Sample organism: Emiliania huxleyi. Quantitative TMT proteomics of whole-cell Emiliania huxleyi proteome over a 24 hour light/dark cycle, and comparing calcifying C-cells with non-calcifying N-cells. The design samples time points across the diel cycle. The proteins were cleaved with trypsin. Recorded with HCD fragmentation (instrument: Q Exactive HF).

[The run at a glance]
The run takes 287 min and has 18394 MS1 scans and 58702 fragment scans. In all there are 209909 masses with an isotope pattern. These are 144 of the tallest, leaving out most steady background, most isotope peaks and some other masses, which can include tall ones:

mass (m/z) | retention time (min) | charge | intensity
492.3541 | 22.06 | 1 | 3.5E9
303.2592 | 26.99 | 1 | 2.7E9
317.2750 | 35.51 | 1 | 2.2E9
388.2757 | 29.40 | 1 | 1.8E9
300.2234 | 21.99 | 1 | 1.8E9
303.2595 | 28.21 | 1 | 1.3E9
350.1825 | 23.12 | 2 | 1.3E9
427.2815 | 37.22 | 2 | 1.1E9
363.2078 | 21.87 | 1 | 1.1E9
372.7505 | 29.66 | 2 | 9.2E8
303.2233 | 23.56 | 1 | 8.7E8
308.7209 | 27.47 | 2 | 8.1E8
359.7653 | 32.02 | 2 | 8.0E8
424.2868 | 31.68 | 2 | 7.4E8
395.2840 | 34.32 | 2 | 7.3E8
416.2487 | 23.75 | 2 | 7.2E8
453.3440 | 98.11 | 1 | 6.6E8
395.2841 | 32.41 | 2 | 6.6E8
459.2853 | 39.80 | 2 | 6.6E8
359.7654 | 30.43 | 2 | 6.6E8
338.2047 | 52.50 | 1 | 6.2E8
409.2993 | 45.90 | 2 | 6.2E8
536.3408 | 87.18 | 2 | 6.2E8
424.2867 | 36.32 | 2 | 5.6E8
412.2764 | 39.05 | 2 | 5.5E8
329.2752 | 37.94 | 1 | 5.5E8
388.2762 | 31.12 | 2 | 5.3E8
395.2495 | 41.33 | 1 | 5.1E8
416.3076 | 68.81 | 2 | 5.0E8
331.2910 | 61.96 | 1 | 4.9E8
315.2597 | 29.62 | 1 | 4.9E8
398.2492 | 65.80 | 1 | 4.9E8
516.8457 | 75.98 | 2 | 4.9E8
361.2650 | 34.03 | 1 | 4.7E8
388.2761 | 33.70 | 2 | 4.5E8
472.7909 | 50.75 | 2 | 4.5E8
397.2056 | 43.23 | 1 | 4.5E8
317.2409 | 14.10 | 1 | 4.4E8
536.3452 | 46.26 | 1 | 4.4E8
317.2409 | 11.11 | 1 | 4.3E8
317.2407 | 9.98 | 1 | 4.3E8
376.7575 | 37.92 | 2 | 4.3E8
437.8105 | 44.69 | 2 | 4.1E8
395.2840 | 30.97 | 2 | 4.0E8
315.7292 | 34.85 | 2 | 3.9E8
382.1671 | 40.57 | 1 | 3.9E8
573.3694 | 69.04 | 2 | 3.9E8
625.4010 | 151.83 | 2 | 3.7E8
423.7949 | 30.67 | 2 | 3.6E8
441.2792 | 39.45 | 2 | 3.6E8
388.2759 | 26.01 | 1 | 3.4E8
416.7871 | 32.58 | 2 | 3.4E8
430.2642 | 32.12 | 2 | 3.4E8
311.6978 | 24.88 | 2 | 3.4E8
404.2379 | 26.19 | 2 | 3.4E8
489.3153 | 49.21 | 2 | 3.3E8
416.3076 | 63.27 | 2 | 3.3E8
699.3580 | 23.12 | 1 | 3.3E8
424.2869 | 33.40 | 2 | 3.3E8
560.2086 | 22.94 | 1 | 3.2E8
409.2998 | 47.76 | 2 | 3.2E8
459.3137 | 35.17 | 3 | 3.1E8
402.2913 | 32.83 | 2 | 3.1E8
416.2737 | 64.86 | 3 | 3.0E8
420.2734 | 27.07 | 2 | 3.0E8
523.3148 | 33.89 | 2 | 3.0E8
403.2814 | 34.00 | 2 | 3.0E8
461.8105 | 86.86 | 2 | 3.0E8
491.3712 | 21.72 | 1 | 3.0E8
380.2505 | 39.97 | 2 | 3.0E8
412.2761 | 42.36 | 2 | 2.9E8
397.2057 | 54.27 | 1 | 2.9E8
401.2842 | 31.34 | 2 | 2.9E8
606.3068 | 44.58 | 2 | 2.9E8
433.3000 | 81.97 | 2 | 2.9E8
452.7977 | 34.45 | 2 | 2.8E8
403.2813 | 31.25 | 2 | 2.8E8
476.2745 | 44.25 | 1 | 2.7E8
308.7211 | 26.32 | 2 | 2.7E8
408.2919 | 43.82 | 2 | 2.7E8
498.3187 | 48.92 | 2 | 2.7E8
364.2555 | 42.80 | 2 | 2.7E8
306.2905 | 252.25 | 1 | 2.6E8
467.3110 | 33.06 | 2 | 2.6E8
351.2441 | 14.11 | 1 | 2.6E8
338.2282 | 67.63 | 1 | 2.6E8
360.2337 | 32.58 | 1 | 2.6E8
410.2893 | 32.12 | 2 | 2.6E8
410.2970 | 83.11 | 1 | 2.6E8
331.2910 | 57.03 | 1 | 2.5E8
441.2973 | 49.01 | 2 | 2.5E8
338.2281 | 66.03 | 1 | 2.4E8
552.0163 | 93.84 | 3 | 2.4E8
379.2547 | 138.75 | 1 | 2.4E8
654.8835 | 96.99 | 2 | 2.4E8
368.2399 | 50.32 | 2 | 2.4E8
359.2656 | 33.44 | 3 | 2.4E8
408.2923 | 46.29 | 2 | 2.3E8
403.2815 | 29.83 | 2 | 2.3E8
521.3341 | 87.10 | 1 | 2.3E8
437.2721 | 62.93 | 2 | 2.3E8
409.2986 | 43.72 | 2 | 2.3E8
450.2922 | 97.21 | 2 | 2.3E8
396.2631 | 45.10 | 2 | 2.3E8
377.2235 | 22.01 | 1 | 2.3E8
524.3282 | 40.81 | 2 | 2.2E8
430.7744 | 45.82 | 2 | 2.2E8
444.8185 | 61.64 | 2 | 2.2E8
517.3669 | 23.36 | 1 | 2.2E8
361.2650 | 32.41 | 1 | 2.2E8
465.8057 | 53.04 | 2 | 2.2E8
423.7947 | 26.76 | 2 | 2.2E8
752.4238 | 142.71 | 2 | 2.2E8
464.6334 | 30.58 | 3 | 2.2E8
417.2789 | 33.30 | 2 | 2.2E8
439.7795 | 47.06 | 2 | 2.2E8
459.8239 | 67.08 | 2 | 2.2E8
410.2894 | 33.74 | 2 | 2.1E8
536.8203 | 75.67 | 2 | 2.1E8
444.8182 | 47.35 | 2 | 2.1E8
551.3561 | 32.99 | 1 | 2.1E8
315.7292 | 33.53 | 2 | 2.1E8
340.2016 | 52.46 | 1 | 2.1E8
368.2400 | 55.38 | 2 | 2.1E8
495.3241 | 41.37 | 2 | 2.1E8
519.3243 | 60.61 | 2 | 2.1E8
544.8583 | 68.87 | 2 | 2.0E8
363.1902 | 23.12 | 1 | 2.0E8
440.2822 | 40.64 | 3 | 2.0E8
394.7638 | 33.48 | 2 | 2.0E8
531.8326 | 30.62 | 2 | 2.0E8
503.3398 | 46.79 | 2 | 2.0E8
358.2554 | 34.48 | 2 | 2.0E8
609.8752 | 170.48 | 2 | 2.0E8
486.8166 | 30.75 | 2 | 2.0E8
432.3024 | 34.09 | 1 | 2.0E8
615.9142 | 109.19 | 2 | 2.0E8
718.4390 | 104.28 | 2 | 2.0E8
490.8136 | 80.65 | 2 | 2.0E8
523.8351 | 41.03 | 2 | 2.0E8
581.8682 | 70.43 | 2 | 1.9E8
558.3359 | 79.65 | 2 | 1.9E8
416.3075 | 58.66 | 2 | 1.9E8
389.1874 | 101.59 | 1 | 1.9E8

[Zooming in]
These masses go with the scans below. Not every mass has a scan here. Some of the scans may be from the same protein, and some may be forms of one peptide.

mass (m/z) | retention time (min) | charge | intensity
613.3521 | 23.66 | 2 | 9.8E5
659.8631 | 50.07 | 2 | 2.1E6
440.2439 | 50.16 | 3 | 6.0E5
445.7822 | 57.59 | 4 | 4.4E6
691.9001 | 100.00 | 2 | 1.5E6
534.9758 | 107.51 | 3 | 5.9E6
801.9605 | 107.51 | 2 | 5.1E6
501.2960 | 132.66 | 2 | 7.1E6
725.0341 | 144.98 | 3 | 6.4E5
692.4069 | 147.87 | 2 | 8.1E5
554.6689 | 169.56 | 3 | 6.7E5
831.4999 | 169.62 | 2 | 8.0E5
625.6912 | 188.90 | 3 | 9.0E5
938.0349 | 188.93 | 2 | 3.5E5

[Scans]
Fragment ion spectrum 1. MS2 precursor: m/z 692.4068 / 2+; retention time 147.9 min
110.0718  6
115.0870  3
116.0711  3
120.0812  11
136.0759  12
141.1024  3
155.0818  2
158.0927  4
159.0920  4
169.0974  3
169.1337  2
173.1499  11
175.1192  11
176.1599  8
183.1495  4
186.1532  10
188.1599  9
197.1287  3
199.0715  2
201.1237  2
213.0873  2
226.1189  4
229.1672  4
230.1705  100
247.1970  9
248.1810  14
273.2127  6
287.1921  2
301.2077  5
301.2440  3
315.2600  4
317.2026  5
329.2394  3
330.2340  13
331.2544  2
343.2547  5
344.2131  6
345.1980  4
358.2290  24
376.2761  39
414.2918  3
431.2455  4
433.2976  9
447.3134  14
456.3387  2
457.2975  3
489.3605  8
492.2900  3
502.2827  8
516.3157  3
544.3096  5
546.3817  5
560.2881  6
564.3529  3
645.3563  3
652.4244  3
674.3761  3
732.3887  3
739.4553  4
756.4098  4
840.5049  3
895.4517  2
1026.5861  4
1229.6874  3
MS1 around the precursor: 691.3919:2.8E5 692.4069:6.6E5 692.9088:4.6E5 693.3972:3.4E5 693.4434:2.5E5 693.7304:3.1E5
Peak annotations:
- Y immonium, 136.0759
- W immonium, 159.0920
- intact tag, 230.1705
- a1, 330.2340
- b1, 358.2290
- y1, 376.2761
- y2, 489.3605
- a2, 516.3157
- b2, 544.3096
- b3, 645.3563
- y3, 652.4244
- b4, 732.3887
- y4, 739.4553
- y5, 840.5049
- b5, 895.4517
- y6, 1026.5861
Call: (tmt)-QWTSYLK(tmt) (confident)

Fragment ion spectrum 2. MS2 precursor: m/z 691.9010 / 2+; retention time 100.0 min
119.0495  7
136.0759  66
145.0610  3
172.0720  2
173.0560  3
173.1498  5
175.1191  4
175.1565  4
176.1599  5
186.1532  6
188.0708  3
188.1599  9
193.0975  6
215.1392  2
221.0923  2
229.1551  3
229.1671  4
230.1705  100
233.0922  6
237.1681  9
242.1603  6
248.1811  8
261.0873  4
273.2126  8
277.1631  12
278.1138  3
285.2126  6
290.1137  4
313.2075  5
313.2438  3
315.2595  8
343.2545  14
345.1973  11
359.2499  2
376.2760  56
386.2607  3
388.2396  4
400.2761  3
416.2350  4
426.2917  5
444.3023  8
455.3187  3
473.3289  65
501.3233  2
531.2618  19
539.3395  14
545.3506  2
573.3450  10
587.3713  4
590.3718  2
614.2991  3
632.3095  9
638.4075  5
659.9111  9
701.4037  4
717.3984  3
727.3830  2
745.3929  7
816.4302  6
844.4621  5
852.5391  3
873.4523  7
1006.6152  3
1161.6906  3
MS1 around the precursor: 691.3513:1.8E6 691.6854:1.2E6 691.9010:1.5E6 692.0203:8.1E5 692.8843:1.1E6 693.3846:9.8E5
Peak annotations:
- Y immonium, 136.0759
- intact tag, 230.1705
- b1, 345.1973
- y1-NH3, 359.2499
- y1, 376.2760
- a2, 388.2396
- b2, 416.2350
- b3, 531.2618
- y2, 539.3395
- b4-H2O, 614.2991
- b4, 632.3095
- y3, 638.4075
- a5, 717.3984
- b5-H2O, 727.3830
- b5, 745.3929
- b6, 844.4621
- y5, 852.5391
Call: (tmt)-DADTLVYK(tmt) (confident)

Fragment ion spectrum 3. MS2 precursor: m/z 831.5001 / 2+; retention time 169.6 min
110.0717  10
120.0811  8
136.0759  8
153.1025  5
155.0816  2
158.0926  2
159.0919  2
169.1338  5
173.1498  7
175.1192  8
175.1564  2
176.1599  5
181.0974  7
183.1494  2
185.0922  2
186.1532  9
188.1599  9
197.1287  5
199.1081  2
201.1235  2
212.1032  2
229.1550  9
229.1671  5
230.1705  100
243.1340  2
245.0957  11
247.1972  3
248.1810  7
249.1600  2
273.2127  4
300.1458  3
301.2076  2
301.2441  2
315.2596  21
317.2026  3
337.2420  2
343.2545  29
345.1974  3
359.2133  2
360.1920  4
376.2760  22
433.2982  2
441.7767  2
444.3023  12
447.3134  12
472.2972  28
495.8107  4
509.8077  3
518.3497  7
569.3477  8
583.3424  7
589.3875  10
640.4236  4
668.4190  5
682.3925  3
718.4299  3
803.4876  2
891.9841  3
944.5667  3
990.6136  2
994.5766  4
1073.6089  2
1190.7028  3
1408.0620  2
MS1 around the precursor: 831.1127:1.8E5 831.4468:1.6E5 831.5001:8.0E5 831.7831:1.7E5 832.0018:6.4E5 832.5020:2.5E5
Peak annotations:
- Y immonium, 136.0759
- intact tag, 230.1705
- a1, 315.2596
- b1, 343.2545
- int. PVY, 360.1920
- y1, 376.2760
- a2, 444.3023
- y2, 447.3134
- b2, 472.2972
- y3, 518.3497
- b3, 569.3477
- y4, 589.3875
- a4, 640.4236
- b4, 668.4190
- y5, 718.4299
- b6, 944.5667
- y7, 994.5766
- b7, 1073.6089
- y9, 1190.7028
Call: (tmt)-LEPVYLEAAAK(tmt) (confident)

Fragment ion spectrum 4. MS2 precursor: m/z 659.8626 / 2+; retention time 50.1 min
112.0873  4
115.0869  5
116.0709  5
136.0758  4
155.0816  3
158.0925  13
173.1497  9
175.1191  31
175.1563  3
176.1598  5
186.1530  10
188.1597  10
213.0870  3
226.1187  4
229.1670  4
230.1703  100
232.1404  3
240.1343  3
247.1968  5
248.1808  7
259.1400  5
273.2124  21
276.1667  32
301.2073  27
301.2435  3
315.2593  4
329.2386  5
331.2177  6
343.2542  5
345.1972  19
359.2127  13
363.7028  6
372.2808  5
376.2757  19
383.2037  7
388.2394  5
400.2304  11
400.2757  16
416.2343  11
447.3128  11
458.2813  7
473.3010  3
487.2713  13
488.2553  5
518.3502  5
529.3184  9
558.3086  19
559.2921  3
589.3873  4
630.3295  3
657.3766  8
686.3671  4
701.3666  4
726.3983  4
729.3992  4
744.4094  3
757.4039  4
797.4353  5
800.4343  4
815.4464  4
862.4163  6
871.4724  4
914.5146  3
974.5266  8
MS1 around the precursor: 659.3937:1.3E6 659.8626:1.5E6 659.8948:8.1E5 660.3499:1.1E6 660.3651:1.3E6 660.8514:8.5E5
Peak annotations:
- R-NH3 immonium, 112.0873
- y1-NH3, 158.0925
- y1, 175.1191
- intact tag, 230.1703
- y2-NH3, 259.1400
- y2, 276.1667
- b1, 345.1972
- a2, 388.2394
- b2, 416.2343
- b3, 487.2713
- b4, 558.3086
- b5, 657.3766
- b6-H2O, 726.3983
- b6, 744.4094
- b7-H2O, 797.4353
- b7, 815.4464
- b8, 914.5146
- y10, 974.5266
Call: (tmt)-DAAAVSAVETR (confident)
Apparently also in the isolation window: (tmt)-LDGGNAYPGAR, 2+, precursor 660.35. Ions: y4 400.2304, b2 458.2813, b5 686.3671, b6 757.4039, y9 862.4163

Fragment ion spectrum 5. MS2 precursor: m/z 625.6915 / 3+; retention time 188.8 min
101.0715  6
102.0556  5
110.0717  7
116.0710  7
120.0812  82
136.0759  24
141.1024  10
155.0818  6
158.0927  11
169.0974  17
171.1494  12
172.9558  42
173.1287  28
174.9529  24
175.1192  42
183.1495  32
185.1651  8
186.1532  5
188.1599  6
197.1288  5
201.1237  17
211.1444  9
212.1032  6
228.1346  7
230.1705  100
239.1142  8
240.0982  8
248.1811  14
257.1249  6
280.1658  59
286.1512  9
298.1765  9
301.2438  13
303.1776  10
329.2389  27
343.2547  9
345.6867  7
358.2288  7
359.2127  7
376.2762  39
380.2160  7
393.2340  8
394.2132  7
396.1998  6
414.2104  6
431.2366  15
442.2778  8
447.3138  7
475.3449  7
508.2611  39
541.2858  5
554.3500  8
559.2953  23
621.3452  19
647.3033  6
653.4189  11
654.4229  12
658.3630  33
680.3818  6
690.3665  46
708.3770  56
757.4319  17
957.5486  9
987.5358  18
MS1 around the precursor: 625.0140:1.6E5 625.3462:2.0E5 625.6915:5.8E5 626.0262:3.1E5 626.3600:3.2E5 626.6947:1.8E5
Peak annotations:
- Q immonium, 101.0715
- Y immonium, 136.0759
- y1-NH3, 158.0927
- y1, 175.1192
- intact tag, 230.1705
- int. LSP-H2O, 280.1658
- y2-NH3, 286.1512
- int. LSP, 298.1765
- y2, 303.1776
- b1, 393.2340
- y3-NH3, 414.2104
- y3, 431.2366
- b2, 508.2611
- y4-H2O, 541.2858
- y4, 559.2953
- b3, 621.3452
- y5, 658.3630
- a4, 680.3818
- b4-H2O, 690.3665
- b4, 708.3770
- y6, 757.4319
- y8, 957.5486
- b7-H2O, 987.5358
Call: (tmt)-YDLSPISIVVQQQR (confident)

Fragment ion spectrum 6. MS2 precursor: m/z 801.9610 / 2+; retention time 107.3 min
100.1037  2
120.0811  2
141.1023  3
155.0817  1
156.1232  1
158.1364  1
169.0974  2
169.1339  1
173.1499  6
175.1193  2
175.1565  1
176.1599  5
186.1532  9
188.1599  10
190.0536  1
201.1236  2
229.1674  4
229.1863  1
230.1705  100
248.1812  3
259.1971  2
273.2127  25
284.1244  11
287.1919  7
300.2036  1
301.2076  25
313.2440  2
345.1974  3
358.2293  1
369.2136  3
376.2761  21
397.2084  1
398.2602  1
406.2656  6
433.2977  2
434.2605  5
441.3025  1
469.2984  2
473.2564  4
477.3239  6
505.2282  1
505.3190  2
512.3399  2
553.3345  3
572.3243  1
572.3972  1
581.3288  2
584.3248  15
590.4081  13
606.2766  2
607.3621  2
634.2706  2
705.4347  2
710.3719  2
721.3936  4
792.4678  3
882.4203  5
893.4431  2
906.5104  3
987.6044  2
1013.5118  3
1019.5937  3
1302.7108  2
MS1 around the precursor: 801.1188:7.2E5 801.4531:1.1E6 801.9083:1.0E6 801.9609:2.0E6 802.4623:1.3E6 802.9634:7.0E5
Peak annotations:
- intact tag, 230.1705
- a1, 273.2127
- int. PAD, 284.1244
- b1, 301.2076
- y1, 376.2761
- int. PADI, 397.2084
- b2, 398.2602
- a3, 441.3025
- b3, 469.2984
- y2, 477.3239
- y3-H2O, 572.3972
- b4, 584.3248
- y3, 590.4081
- y4, 705.4347
- y5, 792.4678
- y6, 906.5104
- b8, 1013.5118
- y7, 1019.5937
- y10, 1302.7108
Call: (tmt)-APADINSDLTK(tmt) (confident)

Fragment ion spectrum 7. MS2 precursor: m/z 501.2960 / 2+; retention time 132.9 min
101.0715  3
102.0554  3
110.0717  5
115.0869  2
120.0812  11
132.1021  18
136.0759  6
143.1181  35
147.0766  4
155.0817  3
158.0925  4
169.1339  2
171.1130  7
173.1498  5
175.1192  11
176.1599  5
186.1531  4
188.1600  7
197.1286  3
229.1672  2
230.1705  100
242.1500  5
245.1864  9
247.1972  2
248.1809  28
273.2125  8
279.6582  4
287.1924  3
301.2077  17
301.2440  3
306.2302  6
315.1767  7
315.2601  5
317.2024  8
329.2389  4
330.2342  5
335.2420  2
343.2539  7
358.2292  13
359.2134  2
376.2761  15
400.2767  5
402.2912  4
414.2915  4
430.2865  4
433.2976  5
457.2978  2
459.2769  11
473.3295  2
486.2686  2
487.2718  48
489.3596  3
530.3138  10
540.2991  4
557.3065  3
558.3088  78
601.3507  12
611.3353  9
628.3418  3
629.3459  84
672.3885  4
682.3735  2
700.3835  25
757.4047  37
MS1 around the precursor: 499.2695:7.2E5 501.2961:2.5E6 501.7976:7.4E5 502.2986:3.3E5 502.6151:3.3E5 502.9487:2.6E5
Peak annotations:
- E immonium, 102.0554
- y1, 132.1021
- int. GL-CO, 143.1181
- int. GL, 171.1130
- intact tag, 230.1705
- int. AGL, 242.1500
- y2, 245.1864
- a1, 273.2125
- b1, 301.2077
- a2, 330.2342
- b2, 358.2292
- a3, 459.2769
- b3, 487.2718
- a4, 530.3138
- b4-H2O, 540.2991
- b4, 558.3088
- a5, 601.3507
- b5-H2O, 611.3353
- b5, 629.3459
- a6, 672.3885
- b6-H2O, 682.3735
- b6, 700.3835
- b7, 757.4047
Call: (tmt)-AGEAAAGLL (confident)

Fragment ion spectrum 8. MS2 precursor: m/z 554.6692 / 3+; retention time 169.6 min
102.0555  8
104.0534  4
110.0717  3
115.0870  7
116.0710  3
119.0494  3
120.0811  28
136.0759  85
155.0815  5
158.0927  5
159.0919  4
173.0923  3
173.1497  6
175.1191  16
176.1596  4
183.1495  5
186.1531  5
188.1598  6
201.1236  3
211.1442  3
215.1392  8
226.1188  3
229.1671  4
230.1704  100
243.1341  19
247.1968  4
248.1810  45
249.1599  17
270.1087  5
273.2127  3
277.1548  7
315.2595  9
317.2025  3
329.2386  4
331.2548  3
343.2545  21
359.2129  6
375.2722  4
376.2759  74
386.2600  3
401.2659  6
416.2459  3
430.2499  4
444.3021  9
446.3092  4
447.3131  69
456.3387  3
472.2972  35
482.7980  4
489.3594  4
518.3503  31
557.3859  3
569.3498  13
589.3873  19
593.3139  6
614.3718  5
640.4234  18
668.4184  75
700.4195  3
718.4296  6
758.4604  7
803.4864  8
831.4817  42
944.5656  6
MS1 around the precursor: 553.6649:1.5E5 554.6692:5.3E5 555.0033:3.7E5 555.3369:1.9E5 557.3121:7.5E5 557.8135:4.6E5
The same neutral mass as scan 3, in a different charge state and at about the same time. The peaks in common include that scan's b3, b4, b6, y1, y2, y3, y4 and y5.
Peak annotations:
- E immonium, 102.0555
- Y immonium, 136.0759
- int. LE-CO, 215.1392
- intact tag, 230.1704
- int. LE, 243.1341
- int. YL-CO, 249.1599
- int. YL, 277.1548
- a1, 315.2595
- b1, 343.2545
- y1, 376.2759
- a2, 444.3021
- y2, 447.3131
- b2, 472.2972
- y3, 518.3503
- b3, 569.3498
- y4, 589.3873
- a4, 640.4234
- b4, 668.4184
- y5-H2O, 700.4195
- y5, 718.4296
- a5, 803.4864
- b5, 831.4817
- b6, 944.5656
Call: (tmt)-LEPVYLEAAAK(tmt) (confident)

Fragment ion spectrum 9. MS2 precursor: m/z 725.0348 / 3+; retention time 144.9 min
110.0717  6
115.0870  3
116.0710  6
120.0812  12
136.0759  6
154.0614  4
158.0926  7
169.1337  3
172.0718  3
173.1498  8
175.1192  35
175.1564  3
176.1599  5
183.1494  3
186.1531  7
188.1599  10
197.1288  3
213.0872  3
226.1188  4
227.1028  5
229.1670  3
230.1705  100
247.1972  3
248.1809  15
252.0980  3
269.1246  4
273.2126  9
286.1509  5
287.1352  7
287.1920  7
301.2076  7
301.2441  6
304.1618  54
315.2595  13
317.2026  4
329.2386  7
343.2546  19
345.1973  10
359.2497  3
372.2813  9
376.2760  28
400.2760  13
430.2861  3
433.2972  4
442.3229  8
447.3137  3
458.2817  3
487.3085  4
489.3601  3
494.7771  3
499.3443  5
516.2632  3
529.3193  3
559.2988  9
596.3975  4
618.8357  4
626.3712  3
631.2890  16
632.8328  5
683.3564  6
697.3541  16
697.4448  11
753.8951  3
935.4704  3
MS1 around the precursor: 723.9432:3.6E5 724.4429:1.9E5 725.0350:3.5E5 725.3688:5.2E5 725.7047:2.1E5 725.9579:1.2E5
Peak annotations:
- F immonium, 120.0812
- y1-NH3, 158.0926
- y1, 175.1192
- intact tag, 230.1705
- y2-H2O, 286.1509
- y2-NH3, 287.1352
- y2, 304.1618
- a1, 317.2026
- b1, 345.1973
- b5²⁺, 494.7771
- b3, 516.2632
- b6²⁺, 559.2988
- b4, 631.2890
- b7²⁺, 632.8328
- b8²⁺, 697.3541
- b9²⁺, 753.8951
- b12²⁺, 935.4704
Call: (tmt)-DGNDK(tmt)EFELFTDER (confident)

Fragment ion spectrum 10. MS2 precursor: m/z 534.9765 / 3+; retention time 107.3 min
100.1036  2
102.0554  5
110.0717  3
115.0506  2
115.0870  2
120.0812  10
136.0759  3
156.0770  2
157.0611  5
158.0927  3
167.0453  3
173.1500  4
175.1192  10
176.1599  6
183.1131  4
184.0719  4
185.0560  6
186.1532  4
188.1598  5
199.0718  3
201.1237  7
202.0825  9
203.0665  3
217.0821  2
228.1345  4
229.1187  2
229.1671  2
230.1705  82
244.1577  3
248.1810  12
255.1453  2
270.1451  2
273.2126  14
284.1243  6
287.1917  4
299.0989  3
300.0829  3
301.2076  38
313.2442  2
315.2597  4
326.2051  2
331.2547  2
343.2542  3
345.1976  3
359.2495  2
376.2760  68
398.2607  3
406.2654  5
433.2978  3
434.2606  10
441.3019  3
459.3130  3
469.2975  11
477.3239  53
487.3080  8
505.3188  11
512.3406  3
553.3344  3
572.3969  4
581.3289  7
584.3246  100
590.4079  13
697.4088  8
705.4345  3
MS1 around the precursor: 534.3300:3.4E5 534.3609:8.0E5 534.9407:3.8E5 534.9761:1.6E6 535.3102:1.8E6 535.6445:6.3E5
Same neutral mass as scan 6, in a different charge state and at about the same time. Shared peaks include scan 6's b1, b2, b3, b4, y1, y2, y3 and y4.
Peak annotations:
- int. NS-H2O, 184.0719
- int. SD-H2O, 185.0560
- int. DI-CO, 201.1237
- int. NS, 202.0825
- int. SD, 203.0665
- int. IN, 228.1345
- int. DI, 229.1187
- intact tag, 230.1705
- a1, 273.2126
- int. PAD, 284.1243
- y3-NH3²⁺, 287.1917
- b1, 301.2076
- y1-NH3, 359.2495
- y1, 376.2760
- b2, 398.2607
- a3, 441.3019
- y2-H2O, 459.3130
- b3, 469.2975
- y2, 477.3239
- y3-H2O, 572.3969
- b4, 584.3246
- y3, 590.4079
- b5, 697.4088
- y4, 705.4345
Call: (tmt)-APADINSDLTK(tmt) (confident)

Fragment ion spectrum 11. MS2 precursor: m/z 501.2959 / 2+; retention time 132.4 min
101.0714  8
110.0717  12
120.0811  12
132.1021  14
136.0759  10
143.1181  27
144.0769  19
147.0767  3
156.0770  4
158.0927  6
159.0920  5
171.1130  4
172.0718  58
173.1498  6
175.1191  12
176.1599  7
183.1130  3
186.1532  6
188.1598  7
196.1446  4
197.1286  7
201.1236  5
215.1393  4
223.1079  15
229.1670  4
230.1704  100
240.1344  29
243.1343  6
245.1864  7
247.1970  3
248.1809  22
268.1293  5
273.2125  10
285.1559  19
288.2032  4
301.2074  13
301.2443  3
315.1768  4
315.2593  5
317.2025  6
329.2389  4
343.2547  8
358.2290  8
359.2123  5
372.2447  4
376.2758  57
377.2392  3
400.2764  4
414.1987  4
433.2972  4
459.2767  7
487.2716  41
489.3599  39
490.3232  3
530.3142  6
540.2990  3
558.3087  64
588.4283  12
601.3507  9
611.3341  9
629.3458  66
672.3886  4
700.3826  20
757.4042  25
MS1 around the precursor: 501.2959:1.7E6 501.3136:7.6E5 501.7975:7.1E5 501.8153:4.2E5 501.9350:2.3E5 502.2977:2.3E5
The same precursor as scan 7. The peaks in common include that scan's b2, b3, b4, b5, b6, b7, y1 and y2.
Peak annotations:
- y1, 132.1021
- intact tag, 230.1704
- y2, 245.1864
- a1, 273.2125
- b1, 301.2074
- b2, 358.2290
- a3, 459.2767
- b3, 487.2716
- a4, 530.3142
- b4-H2O, 540.2990
- b4, 558.3087
- a5, 601.3507
- b5-H2O, 611.3341
- b5, 629.3458
- a6, 672.3886
- b6, 700.3826
- b7, 757.4042
Call: (tmt)-AGEAAAGLL (confident)

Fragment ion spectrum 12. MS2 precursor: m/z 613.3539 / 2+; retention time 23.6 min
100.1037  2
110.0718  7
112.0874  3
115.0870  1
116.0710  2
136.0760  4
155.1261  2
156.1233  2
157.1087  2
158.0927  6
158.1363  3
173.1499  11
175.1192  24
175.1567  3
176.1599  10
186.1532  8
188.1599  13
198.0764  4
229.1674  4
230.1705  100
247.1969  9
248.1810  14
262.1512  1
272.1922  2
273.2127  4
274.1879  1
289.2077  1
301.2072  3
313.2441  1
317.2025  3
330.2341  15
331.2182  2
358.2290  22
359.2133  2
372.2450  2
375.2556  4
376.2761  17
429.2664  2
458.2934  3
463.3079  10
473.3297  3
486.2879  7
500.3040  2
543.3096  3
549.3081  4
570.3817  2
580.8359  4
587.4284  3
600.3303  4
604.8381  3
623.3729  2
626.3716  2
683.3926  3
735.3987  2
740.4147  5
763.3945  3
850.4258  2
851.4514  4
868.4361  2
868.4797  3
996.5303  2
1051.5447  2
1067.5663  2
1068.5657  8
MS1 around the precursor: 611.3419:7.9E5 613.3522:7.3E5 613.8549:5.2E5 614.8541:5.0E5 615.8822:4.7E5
Peak annotations:
- Y immonium, 136.0760
- intact tag, 230.1705
- a1, 330.2341
- b1, 358.2290
- y1, 376.2761
- a2, 458.2934
- y2, 463.3079
- b2, 486.2879
- b3, 543.3096
- b4, 600.3303
- prec-NH3²⁺, 604.8381
- y3, 626.3716
- y4, 683.3926
- a5, 735.3987
- y5, 740.4147
- b5, 763.3945
- b6, 850.4258
- y6-NH3, 851.4514
- y6, 868.4797
Call: (tmt)-QQGGYSK(tmt) (confident)

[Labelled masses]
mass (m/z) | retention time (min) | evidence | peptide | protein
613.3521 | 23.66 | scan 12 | (tmt)-QQGGYSK(tmt) | TM2 domain-containing protein (A0A7S3WZ84)
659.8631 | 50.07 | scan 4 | (tmt)-DAAAVSAVETR | Thioredoxin domain-containing protein (A0A7S3RXP6)
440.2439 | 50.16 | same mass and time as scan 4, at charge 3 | (tmt)-DAAAVSAVETR | Thioredoxin domain-containing protein (A0A7S3RXP6)
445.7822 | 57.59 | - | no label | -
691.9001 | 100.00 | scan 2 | (tmt)-DADTLVYK(tmt) | Thioredoxin domain-containing protein (A0A7S3RXP6)
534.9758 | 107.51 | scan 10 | (tmt)-APADINSDLTK(tmt) | TM2 domain-containing protein (A0A7S3WZ84)
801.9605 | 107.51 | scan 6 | (tmt)-APADINSDLTK(tmt) | TM2 domain-containing protein (A0A7S3WZ84)
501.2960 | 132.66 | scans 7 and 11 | (tmt)-AGEAAAGLL | TM2 domain-containing protein (A0A7S3WZ84)
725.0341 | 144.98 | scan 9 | (tmt)-DGNDK(tmt)EFELFTDER | Thioredoxin domain-containing protein (A0A7S3RXP6)
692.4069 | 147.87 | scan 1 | (tmt)-QWTSYLK(tmt) | Thioredoxin domain-containing protein (A0A7S3RXP6)
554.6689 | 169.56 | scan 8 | (tmt)-LEPVYLEAAAK(tmt) | Thioredoxin domain-containing protein (A0A7S3RXP6)
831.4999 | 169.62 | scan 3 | (tmt)-LEPVYLEAAAK(tmt) | Thioredoxin domain-containing protein (A0A7S3RXP6)
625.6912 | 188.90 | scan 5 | (tmt)-YDLSPISIVVQQQR | Thioredoxin domain-containing protein (A0A7S3RXP6)
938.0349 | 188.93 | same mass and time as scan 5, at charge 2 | (tmt)-YDLSPISIVVQQQR | Thioredoxin domain-containing protein (A0A7S3RXP6)

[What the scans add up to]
- Scans 1, 2, 3, 4, 5, 8 and 9: 6 peptides of Thioredoxin domain-containing protein (EHUX00137_LOCUS10093, A0A7S3RXP6). These scans cover residues 117-127, 193-203, 243-256, 365-371, 494-501 and 523-536 of its 576 residues.
- Scans 6, 7, 10, 11 and 12: 3 peptides of TM2 domain-containing protein (EHUX00137_LOCUS39629, A0A7S3WZ84). These scans cover residues 47-57, 121-127 and 253-261 of its 261 residues.